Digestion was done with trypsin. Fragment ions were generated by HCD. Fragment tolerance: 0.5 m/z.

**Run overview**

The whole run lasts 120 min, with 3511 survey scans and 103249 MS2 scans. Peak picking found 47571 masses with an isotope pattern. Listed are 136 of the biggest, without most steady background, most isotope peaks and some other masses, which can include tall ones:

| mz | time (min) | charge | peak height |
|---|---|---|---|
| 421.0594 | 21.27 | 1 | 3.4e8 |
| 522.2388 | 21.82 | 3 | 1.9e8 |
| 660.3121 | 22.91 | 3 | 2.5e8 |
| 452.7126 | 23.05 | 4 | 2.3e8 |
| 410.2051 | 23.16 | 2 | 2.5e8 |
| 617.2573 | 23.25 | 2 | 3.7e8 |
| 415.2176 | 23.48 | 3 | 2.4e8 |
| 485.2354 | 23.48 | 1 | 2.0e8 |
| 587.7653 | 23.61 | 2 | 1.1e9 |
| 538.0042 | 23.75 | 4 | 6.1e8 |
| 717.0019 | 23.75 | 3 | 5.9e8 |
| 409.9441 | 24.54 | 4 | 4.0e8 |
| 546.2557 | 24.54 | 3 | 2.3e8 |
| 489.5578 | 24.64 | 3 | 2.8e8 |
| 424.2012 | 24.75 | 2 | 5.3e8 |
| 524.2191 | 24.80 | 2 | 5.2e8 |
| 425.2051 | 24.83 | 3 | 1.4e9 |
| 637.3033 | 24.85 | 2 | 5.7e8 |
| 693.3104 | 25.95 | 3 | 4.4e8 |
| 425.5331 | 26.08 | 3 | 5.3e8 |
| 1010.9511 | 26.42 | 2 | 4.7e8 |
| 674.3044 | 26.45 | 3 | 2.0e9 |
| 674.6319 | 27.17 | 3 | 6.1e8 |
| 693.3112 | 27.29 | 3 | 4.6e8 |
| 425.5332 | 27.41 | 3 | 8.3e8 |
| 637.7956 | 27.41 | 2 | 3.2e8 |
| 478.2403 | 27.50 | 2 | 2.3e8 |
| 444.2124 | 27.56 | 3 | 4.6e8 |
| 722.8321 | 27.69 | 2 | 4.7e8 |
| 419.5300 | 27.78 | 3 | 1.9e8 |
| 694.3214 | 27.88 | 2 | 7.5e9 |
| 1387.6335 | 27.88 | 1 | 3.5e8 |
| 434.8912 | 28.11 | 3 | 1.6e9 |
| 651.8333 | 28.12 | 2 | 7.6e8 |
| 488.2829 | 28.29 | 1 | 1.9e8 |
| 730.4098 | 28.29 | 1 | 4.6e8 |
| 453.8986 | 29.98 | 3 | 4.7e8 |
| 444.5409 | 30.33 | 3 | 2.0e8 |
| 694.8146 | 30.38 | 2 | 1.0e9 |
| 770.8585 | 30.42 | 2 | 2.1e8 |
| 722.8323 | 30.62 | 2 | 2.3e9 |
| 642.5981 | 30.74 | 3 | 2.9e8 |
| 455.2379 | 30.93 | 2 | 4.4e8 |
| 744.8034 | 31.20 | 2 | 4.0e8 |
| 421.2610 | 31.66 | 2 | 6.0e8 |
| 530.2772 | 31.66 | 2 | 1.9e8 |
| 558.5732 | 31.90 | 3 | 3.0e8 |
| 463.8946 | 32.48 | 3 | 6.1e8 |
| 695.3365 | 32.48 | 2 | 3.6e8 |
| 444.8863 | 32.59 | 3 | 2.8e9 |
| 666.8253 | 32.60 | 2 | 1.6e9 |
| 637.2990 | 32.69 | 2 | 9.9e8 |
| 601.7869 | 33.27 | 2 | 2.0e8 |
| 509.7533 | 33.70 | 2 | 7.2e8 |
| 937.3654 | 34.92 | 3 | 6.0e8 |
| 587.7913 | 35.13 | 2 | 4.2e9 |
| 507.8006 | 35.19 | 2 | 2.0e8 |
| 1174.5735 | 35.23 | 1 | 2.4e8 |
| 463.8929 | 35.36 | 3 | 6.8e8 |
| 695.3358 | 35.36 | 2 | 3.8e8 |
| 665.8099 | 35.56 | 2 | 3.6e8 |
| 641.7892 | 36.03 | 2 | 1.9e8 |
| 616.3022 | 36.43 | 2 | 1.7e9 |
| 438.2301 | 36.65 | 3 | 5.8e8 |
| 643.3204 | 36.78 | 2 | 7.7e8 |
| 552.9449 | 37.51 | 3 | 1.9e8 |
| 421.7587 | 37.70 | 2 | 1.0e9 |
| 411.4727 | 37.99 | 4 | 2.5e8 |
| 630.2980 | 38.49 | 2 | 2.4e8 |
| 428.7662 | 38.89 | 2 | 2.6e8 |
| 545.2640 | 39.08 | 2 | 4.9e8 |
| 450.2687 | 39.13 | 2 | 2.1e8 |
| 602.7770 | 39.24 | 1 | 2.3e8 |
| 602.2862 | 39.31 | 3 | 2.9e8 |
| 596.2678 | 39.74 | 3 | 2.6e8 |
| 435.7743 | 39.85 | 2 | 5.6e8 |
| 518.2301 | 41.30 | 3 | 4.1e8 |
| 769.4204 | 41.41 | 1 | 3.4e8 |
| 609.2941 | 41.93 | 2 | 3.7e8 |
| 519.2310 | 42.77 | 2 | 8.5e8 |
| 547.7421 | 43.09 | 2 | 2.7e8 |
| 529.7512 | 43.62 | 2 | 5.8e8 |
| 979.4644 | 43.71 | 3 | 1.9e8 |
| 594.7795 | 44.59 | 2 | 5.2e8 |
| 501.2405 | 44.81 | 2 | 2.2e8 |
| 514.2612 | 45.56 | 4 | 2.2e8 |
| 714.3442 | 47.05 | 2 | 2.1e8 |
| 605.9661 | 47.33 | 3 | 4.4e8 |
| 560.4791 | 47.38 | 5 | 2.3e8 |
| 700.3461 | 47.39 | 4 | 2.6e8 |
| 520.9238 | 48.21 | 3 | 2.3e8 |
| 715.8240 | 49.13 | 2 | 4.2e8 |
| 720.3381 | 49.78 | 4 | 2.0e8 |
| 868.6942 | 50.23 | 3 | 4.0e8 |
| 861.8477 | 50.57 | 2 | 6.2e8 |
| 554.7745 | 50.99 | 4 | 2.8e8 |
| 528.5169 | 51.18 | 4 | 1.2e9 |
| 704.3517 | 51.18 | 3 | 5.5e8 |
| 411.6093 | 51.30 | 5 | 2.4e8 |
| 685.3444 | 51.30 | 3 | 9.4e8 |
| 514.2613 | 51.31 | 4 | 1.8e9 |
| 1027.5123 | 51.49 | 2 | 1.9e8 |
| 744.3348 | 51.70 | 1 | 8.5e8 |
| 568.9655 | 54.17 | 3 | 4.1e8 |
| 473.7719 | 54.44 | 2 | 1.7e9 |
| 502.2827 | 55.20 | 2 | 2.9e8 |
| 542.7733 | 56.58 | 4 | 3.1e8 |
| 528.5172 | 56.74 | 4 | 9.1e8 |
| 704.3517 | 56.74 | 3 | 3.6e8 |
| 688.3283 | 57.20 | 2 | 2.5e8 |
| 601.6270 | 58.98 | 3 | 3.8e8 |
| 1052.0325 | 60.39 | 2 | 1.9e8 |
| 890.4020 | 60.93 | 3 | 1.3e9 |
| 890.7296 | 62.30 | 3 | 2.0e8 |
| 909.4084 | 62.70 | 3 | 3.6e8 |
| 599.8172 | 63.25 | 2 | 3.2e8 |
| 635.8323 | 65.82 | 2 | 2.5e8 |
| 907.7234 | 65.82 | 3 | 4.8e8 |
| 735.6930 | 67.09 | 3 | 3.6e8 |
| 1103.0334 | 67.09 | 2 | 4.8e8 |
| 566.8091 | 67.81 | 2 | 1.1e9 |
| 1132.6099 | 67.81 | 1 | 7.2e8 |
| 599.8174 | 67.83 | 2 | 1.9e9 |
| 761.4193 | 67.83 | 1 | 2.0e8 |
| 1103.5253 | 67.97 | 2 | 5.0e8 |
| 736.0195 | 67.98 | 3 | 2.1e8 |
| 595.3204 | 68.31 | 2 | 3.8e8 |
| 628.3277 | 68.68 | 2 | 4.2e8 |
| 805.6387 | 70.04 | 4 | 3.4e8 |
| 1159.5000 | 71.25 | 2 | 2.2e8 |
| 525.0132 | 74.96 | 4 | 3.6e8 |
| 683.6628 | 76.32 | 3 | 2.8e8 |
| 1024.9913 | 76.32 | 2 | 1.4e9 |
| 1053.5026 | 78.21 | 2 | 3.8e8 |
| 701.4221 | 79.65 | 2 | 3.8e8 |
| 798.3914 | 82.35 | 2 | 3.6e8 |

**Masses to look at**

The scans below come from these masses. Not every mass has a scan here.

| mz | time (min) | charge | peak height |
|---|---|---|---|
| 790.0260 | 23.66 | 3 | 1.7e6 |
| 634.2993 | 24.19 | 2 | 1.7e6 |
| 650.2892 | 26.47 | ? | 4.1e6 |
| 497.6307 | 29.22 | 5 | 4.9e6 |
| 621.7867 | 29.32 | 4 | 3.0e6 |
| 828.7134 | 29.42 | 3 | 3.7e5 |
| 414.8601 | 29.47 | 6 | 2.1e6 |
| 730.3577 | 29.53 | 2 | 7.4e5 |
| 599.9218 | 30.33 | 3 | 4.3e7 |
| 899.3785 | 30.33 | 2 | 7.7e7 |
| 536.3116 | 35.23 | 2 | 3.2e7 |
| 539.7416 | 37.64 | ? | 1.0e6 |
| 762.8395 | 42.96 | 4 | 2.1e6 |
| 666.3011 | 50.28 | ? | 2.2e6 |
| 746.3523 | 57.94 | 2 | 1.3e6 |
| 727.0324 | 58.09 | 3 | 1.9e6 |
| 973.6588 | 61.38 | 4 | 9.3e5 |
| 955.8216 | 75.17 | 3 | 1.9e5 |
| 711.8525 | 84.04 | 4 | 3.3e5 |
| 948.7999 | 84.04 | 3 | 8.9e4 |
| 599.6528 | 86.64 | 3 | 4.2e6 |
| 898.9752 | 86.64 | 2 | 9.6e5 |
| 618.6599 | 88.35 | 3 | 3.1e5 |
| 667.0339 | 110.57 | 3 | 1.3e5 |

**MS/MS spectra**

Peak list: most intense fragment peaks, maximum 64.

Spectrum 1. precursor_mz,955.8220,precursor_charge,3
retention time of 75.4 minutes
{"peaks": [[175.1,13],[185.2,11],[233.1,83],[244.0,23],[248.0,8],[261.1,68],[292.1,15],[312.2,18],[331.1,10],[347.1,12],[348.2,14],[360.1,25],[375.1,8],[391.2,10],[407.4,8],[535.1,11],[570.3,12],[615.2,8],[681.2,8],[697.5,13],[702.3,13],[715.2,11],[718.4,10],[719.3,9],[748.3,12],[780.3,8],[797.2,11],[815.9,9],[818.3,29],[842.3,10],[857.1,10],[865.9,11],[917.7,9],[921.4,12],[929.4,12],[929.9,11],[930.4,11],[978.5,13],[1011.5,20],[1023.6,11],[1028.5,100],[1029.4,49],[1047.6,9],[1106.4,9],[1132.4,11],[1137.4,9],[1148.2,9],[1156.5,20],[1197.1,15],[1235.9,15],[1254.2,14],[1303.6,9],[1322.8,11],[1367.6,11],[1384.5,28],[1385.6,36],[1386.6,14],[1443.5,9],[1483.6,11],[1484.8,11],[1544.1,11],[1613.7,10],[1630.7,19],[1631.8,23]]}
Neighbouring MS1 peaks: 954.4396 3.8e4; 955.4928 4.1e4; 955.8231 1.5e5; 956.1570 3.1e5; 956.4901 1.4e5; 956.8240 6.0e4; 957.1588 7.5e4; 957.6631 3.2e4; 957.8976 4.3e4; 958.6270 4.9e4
Fragment assignments:
- 1028.5: y8
- 233.1: a2
- 261.1: b2
- 1029.4: y8 isotope
- 818.3: y6
- 1384.5: y11
- 360.1: b3
- 1631.8: y13 isotope
- 1156.5: y9
- 1011.5: y8-NH3 or y16++
- 1630.7: y13
- 312.2: y2
- 1197.1: y19++
- 175.1: y1
- 929.4: y15++
- 865.9: y14++
- 1367.6: y11-NH3
- 1483.6: y12
- 1303.6: y21++
- 815.9: y13++
Putative peptide: FLVLENEYQVFVNNKPIC(+57.02)QFAHR
Estimated confidence: 0.99

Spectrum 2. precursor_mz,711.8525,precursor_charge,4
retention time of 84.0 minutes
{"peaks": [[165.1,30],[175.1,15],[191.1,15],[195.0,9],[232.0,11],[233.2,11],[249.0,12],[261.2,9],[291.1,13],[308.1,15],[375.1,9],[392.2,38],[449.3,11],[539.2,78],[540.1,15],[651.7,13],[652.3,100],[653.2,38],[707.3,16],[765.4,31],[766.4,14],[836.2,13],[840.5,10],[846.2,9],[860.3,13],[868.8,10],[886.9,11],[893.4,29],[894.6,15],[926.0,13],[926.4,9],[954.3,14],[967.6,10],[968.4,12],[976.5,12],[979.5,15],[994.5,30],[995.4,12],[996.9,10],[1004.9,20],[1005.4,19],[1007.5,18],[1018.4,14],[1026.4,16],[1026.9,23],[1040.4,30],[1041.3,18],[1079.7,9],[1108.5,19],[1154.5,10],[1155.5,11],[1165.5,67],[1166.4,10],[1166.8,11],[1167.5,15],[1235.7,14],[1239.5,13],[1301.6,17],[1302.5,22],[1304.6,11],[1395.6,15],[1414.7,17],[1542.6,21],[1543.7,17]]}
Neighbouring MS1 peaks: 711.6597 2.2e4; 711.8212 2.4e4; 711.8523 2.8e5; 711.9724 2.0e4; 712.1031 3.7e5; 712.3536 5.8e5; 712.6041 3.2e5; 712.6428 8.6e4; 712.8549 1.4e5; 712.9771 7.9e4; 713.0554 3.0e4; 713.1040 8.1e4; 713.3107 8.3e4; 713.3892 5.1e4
Fragment assignments:
- 652.3: y5
- 539.2: y4
- 1165.5: y11
- 653.2: y5 isotope
- 392.2: y3
- 765.4: y6
- 1040.4: b18++
- 994.5: y9
- 893.4: y8
- 1302.5: y12
- 1542.6: b12
- 1004.9: b17++
- 1108.5: y10
- 1007.5: b8
- 1301.6: b10
- 1414.7: b11
- 540.1: y4 isotope
- 894.6: y8 isotope
- 308.1: b2
- 979.5: a8
- 175.1: y1
- 766.4: y6 isotope
- 926.0: b15++
- 651.7: y12++ or b10++
- 995.4: y9 isotope
- 232.0: y2
- 868.8: b14++
- 1154.5: b9
- 840.5: b13++
- 967.6: b16-H2O++ or y17-NH3++
- 1166.4: y11 isotope
- 375.1: y3-NH3
- 846.2: y15++
Putative peptide: FC(+57.02)ADRPFLFFIQHGNTGAILFC(+57.02)GR
Estimated confidence: 0.99

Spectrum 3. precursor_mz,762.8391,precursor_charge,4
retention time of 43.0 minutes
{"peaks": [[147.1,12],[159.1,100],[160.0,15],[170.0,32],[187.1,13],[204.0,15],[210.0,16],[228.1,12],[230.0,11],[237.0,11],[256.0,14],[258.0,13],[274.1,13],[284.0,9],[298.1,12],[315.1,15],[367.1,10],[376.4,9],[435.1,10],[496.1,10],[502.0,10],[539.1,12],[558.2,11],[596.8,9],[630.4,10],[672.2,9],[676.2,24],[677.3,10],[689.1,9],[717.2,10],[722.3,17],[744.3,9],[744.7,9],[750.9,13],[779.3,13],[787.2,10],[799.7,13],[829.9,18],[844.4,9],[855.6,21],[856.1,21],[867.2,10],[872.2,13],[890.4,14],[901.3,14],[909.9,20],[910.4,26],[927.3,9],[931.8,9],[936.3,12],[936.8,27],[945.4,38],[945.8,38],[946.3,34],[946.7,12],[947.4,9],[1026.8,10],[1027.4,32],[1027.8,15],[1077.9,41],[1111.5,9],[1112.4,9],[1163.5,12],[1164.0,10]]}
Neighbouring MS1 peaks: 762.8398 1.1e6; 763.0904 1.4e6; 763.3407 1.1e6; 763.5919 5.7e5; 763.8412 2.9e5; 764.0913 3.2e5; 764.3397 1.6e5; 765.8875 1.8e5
Fragment assignments:
- 159.1: immonium W
- 910.4: y7-NH3
- 676.2: y5
- 901.3: b8-NH3
- 539.1: y4
- 147.1: y1
- 677.3: y5 isotope
- 927.3: y7
- 376.4: y3
- 1111.5: y9
Putative peptide: NSWQEGDTYTC(+57.02)VVMHEALHNHYTQK
Estimated confidence: 0.60

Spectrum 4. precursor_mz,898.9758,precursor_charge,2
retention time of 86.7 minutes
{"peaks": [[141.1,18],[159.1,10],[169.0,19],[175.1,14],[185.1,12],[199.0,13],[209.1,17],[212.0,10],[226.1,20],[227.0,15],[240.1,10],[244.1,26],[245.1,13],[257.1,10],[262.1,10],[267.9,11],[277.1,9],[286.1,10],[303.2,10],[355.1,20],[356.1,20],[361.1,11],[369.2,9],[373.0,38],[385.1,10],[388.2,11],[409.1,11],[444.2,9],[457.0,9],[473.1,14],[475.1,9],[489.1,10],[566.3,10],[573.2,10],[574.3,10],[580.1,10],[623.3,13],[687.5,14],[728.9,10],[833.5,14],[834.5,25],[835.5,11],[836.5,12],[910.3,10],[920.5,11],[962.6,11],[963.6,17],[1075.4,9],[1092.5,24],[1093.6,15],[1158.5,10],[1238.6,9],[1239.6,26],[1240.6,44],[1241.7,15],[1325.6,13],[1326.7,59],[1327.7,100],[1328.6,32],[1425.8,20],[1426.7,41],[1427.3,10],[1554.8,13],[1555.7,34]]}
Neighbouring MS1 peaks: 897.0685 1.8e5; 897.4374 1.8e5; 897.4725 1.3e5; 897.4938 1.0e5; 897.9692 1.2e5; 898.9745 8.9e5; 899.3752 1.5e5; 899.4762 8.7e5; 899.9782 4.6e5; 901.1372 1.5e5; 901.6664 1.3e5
Fragment assignments:
- 373.0: b3
- 244.1: b2
- 355.1: b3-H2O
- 226.1: b2-H2O
- 833.5: y7
- 175.1: y1
- 1325.6: y11
- 962.6: y8
- 361.1: y3
- 262.1: y2
- 573.2: y5
- 444.2: a4
- 1238.6: y10
Putative peptide: DKEVSFEEFIVLVSR
Estimated confidence: 0.99

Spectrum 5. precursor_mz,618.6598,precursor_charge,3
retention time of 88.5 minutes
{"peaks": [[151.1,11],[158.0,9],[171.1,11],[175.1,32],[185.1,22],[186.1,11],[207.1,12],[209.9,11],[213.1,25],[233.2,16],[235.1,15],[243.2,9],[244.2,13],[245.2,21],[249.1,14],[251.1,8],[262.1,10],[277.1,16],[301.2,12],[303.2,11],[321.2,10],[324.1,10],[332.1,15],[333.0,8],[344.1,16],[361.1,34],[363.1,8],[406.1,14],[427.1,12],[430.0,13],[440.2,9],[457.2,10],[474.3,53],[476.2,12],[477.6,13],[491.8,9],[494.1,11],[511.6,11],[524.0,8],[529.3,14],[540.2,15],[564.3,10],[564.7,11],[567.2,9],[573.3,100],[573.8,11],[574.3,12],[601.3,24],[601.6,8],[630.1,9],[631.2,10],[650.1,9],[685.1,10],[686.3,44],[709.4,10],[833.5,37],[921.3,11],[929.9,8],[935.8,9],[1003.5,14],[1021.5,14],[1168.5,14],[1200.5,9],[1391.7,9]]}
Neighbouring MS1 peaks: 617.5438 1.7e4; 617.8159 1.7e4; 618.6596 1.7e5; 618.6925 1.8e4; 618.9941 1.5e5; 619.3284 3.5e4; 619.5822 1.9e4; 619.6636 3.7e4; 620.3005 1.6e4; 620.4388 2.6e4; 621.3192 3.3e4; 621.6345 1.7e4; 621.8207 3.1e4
Compared with scan 4, the neutral mass is about 57.02 Da heavier. The peaks in common include scan 4's y1, y2, y3, y5 and y7. Shifted by that mass: scan 4's b2 to 301.2, b3 to 430.0.
Fragment assignments:
- 573.3: y5
- 474.3: y4
- 686.3: y6
- 833.5: y7
- 361.1: y3
- 175.1: y1
- 344.1: y3-NH3 or y6++
- 1168.5: b9
- 529.3: b4
- 1021.5: b8
- 430.0: b3
- 301.2: b2
- 151.1: b2++
- 511.6: b8++
- 262.1: y2
- 457.2: y4-NH3
- 158.0: y1-NH3
Putative peptide: (+57.02)-DKEVSFEEFIVLVSR
Estimated confidence: 0.60
Competing matches: D(+57.02)KEVSFEEFIVLVSR (prob. 0.05); DK(+57.02)EVSFEEFIVLVSR (prob. 0.05)
Positional isomers that this scan does not fully resolve.

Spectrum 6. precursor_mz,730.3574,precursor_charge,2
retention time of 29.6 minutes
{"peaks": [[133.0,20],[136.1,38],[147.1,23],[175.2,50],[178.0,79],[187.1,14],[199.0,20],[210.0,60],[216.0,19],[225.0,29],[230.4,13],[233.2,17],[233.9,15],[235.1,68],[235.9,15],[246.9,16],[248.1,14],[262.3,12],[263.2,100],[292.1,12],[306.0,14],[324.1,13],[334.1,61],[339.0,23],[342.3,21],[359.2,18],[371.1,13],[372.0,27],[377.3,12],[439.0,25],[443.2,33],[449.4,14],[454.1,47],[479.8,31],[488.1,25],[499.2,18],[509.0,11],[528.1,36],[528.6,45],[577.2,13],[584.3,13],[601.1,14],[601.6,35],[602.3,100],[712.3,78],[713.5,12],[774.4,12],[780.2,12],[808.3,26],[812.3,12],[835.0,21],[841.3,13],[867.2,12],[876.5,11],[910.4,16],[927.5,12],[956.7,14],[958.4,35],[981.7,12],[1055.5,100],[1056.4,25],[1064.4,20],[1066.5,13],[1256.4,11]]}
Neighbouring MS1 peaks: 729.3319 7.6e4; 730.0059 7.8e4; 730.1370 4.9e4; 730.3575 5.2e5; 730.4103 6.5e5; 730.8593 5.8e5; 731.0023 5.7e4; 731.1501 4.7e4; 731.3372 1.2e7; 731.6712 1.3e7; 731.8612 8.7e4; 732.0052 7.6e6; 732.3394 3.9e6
Fragment assignments:
- 1055.5: y11
- 263.2: b2
- 602.3: y6
- 235.1: a2
- 334.1: b3
- 528.6: y11++
- 136.1: immonium Y
- 958.4: y10
- 479.8: y10++
- 1056.4: y11 isotope
- 147.1: y1
- 359.2: y7++ or y3-H2O
- 584.3: y6-H2O
- 927.5: a10
- 774.4: y8
- 377.3: y3
Putative peptide: VYAAPPSGDPAGETK
Estimated confidence: 0.99

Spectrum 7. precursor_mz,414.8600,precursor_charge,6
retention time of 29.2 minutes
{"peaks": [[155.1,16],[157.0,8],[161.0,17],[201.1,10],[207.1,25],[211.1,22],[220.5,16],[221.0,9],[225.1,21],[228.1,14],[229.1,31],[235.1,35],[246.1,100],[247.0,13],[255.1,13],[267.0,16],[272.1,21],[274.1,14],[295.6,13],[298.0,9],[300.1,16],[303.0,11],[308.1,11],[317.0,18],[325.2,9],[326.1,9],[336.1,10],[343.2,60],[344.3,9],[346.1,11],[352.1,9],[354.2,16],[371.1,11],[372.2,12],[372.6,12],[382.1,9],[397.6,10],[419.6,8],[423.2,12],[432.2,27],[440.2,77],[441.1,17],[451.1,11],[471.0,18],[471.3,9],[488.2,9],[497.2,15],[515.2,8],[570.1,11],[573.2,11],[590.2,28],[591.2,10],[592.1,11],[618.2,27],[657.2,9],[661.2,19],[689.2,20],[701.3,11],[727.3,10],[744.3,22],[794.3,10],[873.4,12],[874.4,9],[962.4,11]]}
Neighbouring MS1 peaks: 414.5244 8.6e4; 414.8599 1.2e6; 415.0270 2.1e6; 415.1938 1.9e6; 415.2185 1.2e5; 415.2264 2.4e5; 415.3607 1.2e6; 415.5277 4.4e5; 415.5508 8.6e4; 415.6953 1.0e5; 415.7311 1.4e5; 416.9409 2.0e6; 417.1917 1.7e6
Fragment assignments:
- 246.1: a2
- 440.2: y4
- 343.2: y3
- 590.2: b4
- 744.3: b6
- 272.1: y2
- 441.1: y4 isotope
- 274.1: b2
- 255.1: y2-NH3
- 295.6: b4++
- 423.2: y4-NH3
- 372.6: b6++
- 873.4: b7-H2O
- 962.4: b8
- 701.3: y6
- 573.2: b4-NH3
- 727.3: b6-NH3
- 591.2: b4 isotope
- 488.2: y8++
- 326.1: y3-NH3
- 325.2: y3-H2O
Putative peptide: C(+57.02)IC(+57.02)RPGFAPSHEPHHC(+57.02)TPARP
Estimated confidence: 0.99

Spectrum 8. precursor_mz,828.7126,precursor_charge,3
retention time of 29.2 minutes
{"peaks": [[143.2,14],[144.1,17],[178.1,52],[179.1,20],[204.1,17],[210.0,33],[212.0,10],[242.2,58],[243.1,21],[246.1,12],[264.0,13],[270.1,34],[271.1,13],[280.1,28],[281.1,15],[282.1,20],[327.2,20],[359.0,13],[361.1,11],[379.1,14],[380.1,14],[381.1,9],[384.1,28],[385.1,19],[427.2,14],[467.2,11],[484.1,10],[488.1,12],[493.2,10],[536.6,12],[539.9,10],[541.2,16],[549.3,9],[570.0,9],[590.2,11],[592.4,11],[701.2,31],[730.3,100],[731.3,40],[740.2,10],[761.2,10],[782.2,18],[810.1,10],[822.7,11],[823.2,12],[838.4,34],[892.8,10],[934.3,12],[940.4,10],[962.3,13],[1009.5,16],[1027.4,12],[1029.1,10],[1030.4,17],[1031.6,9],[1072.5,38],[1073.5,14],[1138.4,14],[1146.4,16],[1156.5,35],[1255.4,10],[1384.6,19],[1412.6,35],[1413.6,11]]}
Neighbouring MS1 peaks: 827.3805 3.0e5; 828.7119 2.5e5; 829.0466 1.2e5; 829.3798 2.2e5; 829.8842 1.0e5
Same neutral mass as scan 7, at another charge and at about the same time. Recurring here: that scan's b4, b8, y6 and y8++.
Fragment assignments:
- 1072.5: y9
- 1412.6: b12
- 838.4: y7
- 701.2: y6
- 541.2: y5
- 1146.4: b10
- 1073.5: y9 isotope
- 962.3: b8
- 488.1: y8++
- 246.1: a2
- 1413.6: b12 isotope
- 590.2: b4
- 822.7: prec-H2O+++
- 592.4: y10-H2O++
- 892.8: b15++
Putative peptide: C(+57.02)IC(+57.02)RPGFAPSHEPHHC(+57.02)TPARP
Estimated confidence: 0.90

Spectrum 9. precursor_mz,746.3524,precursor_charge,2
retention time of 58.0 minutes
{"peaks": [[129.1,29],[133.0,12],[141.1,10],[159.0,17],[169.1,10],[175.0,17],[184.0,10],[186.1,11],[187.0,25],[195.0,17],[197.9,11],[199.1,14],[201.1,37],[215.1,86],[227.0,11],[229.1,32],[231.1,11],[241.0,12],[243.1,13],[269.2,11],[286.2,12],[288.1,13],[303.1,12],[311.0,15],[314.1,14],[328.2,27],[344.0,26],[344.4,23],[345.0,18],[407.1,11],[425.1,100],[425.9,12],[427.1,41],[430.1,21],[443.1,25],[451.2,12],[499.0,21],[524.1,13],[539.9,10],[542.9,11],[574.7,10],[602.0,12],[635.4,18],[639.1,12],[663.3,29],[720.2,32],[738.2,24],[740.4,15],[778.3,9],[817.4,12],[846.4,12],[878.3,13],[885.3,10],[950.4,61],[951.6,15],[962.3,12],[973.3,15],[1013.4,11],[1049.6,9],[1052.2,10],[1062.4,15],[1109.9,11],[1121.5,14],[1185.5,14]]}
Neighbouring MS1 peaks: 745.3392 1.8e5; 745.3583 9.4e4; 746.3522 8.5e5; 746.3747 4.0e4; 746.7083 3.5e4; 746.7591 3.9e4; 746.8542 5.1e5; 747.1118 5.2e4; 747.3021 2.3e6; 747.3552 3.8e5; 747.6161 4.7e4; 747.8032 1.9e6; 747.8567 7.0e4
Fragment assignments:
- 425.1: y4
- 215.1: b2
- 950.4: y9
- 427.1: y8++
- 720.2: y7-H2O
- 328.2: b3
- 443.1: b4
- 187.0: a2
- 288.1: y3
- 524.1: y5 or b5-H2O
- 231.1: y2
- 407.1: y4-H2O
- 1049.6: y10 or b10-H2O
Putative peptide: VDIDVPDVDVHGPD
Estimated confidence: 0.99

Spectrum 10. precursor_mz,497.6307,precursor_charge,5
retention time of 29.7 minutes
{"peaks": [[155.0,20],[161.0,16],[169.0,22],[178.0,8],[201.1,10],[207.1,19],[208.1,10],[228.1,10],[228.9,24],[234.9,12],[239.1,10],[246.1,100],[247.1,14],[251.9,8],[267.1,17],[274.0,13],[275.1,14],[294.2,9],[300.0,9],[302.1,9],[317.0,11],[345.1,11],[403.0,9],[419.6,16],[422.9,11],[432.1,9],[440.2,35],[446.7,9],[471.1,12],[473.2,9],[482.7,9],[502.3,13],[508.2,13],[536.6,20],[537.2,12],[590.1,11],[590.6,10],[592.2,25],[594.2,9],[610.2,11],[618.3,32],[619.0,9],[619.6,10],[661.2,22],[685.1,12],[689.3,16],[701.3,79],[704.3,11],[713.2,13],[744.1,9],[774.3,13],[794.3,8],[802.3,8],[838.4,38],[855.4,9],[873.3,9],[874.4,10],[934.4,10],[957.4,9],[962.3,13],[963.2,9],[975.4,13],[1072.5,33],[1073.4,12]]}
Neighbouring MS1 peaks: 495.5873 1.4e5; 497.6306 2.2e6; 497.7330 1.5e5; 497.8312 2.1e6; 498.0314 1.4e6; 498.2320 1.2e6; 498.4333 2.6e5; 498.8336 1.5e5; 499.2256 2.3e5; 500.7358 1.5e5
Same neutral mass as scan 7, in a different charge state. Shared peaks include scan 7's b2, b4, b8, y4 and y6.
Fragment assignments:
- 246.1: a2
- 701.3: y6
- 838.4: y7
- 440.2: y4
- 1072.5: y9
- 713.2: y12++
- 274.0: b2
- 975.4: y8
- 962.3: b8
- 1073.4: y9 isotope
- 590.1: b4
- 934.4: a8
- 963.2: b8 isotope
- 957.4: y8-H2O
Putative peptide: C(+57.02)IC(+57.02)RPGFAPSHEPHHC(+57.02)TPARP
Estimated confidence: 0.99

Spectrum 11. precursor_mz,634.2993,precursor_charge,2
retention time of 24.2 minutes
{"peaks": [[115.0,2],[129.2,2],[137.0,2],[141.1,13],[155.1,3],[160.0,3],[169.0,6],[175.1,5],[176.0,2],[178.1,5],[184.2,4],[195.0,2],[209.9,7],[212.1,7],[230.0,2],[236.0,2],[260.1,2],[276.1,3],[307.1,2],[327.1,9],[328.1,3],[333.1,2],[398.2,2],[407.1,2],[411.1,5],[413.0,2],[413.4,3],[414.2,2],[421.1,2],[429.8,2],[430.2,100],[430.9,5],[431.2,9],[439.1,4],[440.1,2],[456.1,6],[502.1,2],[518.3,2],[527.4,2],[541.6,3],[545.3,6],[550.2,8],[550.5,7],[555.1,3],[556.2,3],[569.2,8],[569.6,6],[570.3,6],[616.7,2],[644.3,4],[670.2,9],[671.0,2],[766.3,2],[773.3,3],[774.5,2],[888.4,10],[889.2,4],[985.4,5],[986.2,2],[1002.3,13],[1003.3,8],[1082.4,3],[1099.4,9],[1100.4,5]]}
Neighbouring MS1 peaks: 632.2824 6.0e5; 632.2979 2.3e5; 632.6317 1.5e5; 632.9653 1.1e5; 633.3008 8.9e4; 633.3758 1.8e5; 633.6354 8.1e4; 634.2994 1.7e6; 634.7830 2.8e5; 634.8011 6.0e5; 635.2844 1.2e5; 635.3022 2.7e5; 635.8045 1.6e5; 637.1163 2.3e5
Fragment assignments:
- 430.2: y4
- 1002.3: y9
- 141.1: a2
- 888.4: y8
- 1099.4: y10
- 550.2: y10++
- 1003.3: y9 isotope
- 169.0: b2
- 545.3: y5
- 1100.4: y10 isotope
- 175.1: y1
- 985.4: y9-NH3
- 644.3: y6
- 889.2: y8 isotope
- 773.3: y7
- 1082.4: y10-NH3
- 276.1: y2
- 333.1: y3
- 986.2: y9-NH3 isotope
Putative peptide: PAPNDEVDPGTR
Estimated confidence: 0.99

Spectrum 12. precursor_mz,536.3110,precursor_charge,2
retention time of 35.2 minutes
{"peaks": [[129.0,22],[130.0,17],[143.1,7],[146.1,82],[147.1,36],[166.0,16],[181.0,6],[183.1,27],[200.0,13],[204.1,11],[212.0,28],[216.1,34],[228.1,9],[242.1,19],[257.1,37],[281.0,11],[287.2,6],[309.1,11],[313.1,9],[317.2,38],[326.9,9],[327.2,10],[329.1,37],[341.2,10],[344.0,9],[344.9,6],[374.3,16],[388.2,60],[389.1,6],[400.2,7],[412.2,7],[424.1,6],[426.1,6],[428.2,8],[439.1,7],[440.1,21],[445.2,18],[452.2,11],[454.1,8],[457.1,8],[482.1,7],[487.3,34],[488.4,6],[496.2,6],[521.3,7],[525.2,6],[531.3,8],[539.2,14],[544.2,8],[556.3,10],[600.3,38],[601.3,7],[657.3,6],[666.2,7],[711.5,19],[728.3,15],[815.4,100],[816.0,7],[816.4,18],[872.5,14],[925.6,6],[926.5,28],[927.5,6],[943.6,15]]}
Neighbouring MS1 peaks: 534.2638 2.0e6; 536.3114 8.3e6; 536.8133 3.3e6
Fragment assignments:
- 815.4: y8
- 388.2: y4
- 317.2: y3
- 600.3: y6
- 257.1: b2
- 147.1: y1
- 487.3: y5
- 926.5: y9-NH3
- 129.0: b1
- 242.1: y2-H2O
- 711.5: y7-NH3
- 728.3: y7
- 943.6: y9
- 327.2: b3-NH3
- 344.0: b3
- 454.1: b4-H2O
- 601.3: y6 isotope
- 488.4: y5 isotope
- 927.5: y9-NH3 isotope
- 389.1: y4 isotope
Putative peptide: (+57.02)-AQSQLVAGIK
Estimated confidence: 0.85

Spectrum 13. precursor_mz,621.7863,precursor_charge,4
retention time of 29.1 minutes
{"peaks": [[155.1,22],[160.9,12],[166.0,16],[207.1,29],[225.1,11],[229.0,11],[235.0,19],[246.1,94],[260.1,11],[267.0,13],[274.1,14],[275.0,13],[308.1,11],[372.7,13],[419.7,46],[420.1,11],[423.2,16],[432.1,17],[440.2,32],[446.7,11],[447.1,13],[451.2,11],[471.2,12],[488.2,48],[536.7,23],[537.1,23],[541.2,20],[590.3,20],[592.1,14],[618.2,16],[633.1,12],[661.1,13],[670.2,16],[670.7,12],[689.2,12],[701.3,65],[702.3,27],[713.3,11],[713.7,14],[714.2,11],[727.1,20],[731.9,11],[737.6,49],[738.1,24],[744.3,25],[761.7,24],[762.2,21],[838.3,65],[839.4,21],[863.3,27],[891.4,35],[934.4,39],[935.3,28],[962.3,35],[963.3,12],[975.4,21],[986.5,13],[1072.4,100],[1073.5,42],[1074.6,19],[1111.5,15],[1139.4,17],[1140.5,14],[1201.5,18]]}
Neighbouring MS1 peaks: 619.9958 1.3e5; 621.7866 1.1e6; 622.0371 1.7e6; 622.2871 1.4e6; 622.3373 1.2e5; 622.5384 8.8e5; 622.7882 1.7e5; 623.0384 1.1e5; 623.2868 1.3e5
Same neutral mass as scan 8, at another charge and at about the same time. The peaks in common include that scan's b4, b8, y5, y6, y7, y8++ and y9.
Fragment assignments:
- 1072.4: y9
- 246.1: a2
- 838.3: y7
- 701.3: y6
- 488.2: y8++
- 419.7: y7++
- 1073.5: y9 isotope
- 934.4: a8
- 962.3: b8
- 891.4: b7
- 440.2: y4
- 863.3: a7
- 702.3: y6 isotope
- 744.3: b6
- 761.7: y13++
- 536.7: y9++
- 975.4: y8
- 839.4: y7 isotope
- 590.3: b4
- 541.2: y5
- 1201.5: y10
- 670.2: b5-NH3 or y11++
- 423.2: y4-NH3
- 274.1: b2
- 372.7: b6++
- 963.3: b8 isotope
- 713.3: y12++
Putative peptide: C(+57.02)IC(+57.02)RPGFAPSHEPHHC(+57.02)TPARP
Estimated confidence: 0.99

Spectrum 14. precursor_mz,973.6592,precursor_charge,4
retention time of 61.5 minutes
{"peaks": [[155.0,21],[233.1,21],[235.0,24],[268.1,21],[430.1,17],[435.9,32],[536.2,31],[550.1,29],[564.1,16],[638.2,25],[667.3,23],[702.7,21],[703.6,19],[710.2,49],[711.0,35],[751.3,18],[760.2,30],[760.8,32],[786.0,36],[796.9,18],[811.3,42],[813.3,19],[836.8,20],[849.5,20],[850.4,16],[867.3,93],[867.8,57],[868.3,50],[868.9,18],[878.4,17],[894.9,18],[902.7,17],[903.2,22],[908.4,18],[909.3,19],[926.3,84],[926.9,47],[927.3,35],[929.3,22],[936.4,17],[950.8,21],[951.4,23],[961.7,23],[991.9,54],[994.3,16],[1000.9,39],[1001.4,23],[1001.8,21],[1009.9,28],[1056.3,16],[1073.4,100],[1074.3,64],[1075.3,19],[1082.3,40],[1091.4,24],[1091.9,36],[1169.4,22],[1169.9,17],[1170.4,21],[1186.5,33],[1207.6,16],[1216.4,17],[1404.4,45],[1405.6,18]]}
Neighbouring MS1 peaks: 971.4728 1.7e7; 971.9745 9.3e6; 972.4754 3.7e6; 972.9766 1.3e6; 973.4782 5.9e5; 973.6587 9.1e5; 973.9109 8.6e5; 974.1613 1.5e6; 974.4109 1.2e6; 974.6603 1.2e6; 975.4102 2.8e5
Fragment assignments:
- 1073.4: y8
- 867.3: b16++
- 926.3: y7
- 1074.3: y8 isotope
- 710.2: y5
- 811.3: y6
- 1091.9: b20++
- 1186.5: y9
- 760.8: b14++
- 550.1: y4
- 1009.9: b19++ or y25+++
- 1169.4: y9-NH3
- 849.5: b23+++
- 909.3: y7-NH3
- 908.4: y7-H2O or a9
- 1216.4: b22++
- 902.7: b24+++
- 936.4: b9
- 1207.6: b22-H2O++ or b11-NH3
- 1056.3: y8-NH3
Putative peptide: LTDPHGPFAQC(+57.02)HSAVDPSTYYSNC(+57.02)LFDTC(+57.02)NC(+57.02)EK
Estimated confidence: 0.90

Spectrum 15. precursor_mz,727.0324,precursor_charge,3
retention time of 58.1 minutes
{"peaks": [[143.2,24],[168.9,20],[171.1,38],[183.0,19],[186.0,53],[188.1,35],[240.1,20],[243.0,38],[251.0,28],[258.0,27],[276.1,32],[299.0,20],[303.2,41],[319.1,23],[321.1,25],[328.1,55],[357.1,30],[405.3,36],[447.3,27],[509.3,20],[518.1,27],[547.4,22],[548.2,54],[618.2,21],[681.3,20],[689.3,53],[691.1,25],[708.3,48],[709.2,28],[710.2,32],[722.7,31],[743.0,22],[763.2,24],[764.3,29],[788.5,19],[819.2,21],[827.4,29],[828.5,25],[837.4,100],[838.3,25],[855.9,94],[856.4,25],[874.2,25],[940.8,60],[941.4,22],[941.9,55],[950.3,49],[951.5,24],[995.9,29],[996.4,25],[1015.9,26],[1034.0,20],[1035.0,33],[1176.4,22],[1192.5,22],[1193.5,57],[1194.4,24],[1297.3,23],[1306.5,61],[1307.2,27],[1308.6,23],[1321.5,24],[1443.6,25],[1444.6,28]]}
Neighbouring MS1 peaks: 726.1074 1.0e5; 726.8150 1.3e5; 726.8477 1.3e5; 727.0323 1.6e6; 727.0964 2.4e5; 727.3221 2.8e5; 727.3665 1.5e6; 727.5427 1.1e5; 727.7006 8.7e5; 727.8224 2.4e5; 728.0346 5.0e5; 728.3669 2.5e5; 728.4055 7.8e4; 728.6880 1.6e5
Fragment assignments:
- 837.4: y7
- 855.9: y15++
- 1306.5: y11
- 940.8: y17++
- 1193.5: y10
- 328.1: a4
- 548.2: y5
- 689.3: y19+++
- 950.3: y8
- 708.3: y6
- 171.1: b2
- 276.1: y2
- 722.7: y12++
- 827.4: y14++
- 995.9: y18-H2O++
- 709.2: y6 isotope
- 258.0: y2-H2O
- 447.3: y4
- 838.3: y7 isotope
- 1443.6: y12
- 1194.4: y10 isotope
- 951.5: y8 isotope
- 1176.4: y10-NH3
- 819.2: y7-H2O
- 299.0: b3
- 1034.0: y19++
- 509.3: b6-NH3
Putative peptide: LGQGIGPIHLNEIEC(+57.02)TGNEK
Estimated confidence: 0.99

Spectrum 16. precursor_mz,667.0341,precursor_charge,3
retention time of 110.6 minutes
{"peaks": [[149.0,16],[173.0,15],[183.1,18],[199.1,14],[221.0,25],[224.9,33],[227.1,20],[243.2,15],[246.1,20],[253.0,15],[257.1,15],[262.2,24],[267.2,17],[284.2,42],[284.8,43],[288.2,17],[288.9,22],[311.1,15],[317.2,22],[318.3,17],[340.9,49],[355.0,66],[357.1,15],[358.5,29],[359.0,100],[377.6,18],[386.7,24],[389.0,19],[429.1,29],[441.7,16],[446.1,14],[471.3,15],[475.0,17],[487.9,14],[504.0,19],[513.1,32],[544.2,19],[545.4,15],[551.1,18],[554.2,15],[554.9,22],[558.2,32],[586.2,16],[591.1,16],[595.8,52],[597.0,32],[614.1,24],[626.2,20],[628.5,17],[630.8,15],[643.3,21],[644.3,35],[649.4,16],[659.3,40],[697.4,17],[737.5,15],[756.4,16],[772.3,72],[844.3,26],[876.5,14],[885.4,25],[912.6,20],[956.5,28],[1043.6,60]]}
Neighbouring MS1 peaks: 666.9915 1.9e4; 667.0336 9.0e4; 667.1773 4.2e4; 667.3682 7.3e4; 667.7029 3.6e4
Fragment assignments:
- 772.3: b7 or y6
- 1043.6: y9
- 284.2: y2
- 659.3: y5
- 644.3: b6
- 558.2: b11++
- 956.5: y8 or b9
- 885.4: y7
- 386.7: b7++ or y6++
- 246.1: a3
- 626.2: b6-H2O
- 544.2: y4
Putative peptide: (+42.01)-SGSKLEQAISALIDLFHK
Estimated confidence: 0.98

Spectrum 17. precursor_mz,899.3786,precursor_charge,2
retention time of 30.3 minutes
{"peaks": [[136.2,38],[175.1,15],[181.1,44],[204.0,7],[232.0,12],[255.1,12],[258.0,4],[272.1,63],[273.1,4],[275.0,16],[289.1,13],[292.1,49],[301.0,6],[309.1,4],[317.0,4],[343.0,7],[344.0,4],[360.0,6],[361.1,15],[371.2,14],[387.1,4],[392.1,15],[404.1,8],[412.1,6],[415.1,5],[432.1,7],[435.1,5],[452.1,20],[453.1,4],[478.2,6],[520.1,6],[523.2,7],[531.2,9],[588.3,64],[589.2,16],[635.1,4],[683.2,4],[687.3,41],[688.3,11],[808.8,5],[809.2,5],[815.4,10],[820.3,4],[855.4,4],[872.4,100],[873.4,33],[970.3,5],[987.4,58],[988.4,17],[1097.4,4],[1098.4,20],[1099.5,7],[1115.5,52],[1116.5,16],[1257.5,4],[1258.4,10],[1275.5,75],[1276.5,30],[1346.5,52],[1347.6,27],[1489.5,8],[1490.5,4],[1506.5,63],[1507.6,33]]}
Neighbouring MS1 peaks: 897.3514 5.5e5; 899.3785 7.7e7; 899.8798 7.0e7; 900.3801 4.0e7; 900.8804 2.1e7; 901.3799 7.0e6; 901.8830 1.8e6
Fragment assignments:
- 872.4: y8
- 1275.5: y11
- 588.3: y5
- 1506.5: y13
- 272.1: y2
- 987.4: y9
- 1115.5: y10
- 1346.5: y12
- 292.1: b2
- 687.3: y6
- 873.4: y8 isotope
- 1507.6: y13 isotope
- 1276.5: y11 isotope
- 1347.6: y12 isotope
- 452.1: b3
- 1098.4: y10-NH3
- 988.4: y9 isotope
- 589.2: y5 isotope
- 275.0: b2-NH3
- 1116.5: y10 isotope
- 175.1: y1
- 371.2: y3
- 255.1: y2-NH3
- 688.3: y6 isotope
- 1258.4: y11-NH3
- 815.4: y7
- 531.2: y4
- 1489.5: y13-NH3
- 523.2: b4
- 1099.5: y10-NH3 isotope
- 808.8: y14-H2O++
- 970.3: y9-NH3
- 435.1: b3-NH3
- 855.4: y8-NH3
- 1490.5: y13-NH3 isotope
- 1257.5: y11-H2O
- 683.2: b5
- 1097.4: y10-H2O
- 453.1: b3 isotope
Putative peptide: YQC(+57.02)AC(+57.02)QDGQVGC(+57.02)VPR
Estimated confidence: 0.99

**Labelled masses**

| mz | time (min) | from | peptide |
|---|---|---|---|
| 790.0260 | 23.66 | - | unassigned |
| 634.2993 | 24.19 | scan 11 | PAPNDEVDPGTR |
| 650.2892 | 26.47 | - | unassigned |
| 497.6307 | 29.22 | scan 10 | C(+57.02)IC(+57.02)RPGFAPSHEPHHC(+57.02)TPARP |
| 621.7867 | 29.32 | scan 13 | C(+57.02)IC(+57.02)RPGFAPSHEPHHC(+57.02)TPARP |
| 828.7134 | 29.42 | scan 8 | C(+57.02)IC(+57.02)RPGFAPSHEPHHC(+57.02)TPARP |
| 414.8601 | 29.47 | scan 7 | C(+57.02)IC(+57.02)RPGFAPSHEPHHC(+57.02)TPARP |
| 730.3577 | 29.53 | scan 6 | VYAAPPSGDPAGETK |
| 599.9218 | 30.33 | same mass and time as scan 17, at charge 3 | YQC(+57.02)AC(+57.02)QDGQVGC(+57.02)VPR |
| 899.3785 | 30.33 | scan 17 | YQC(+57.02)AC(+57.02)QDGQVGC(+57.02)VPR |
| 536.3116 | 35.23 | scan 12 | (+57.02)-AQSQLVAGIK |
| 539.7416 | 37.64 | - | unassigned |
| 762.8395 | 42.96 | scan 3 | NSWQEGDTYTC(+57.02)VVMHEALHNHYTQK (uncertain) |
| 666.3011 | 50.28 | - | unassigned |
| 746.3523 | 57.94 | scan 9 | VDIDVPDVDVHGPD |
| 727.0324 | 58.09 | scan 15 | LGQGIGPIHLNEIEC(+57.02)TGNEK |
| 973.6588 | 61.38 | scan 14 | LTDPHGPFAQC(+57.02)HSAVDPSTYYSNC(+57.02)LFDTC(+57.02)NC(+57.02)EK |
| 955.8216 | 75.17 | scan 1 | FLVLENEYQVFVNNKPIC(+57.02)QFAHR |
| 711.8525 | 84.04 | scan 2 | FC(+57.02)ADRPFLFFIQHGNTGAILFC(+57.02)GR |
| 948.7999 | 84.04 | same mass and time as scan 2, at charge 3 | FC(+57.02)ADRPFLFFIQHGNTGAILFC(+57.02)GR |
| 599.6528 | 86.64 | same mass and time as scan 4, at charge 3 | DKEVSFEEFIVLVSR |
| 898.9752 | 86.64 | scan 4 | DKEVSFEEFIVLVSR |
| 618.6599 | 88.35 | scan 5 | (+57.02)-DKEVSFEEFIVLVSR (uncertain) |
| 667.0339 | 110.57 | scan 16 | (+42.01)-SGSKLEQAISALIDLFHK |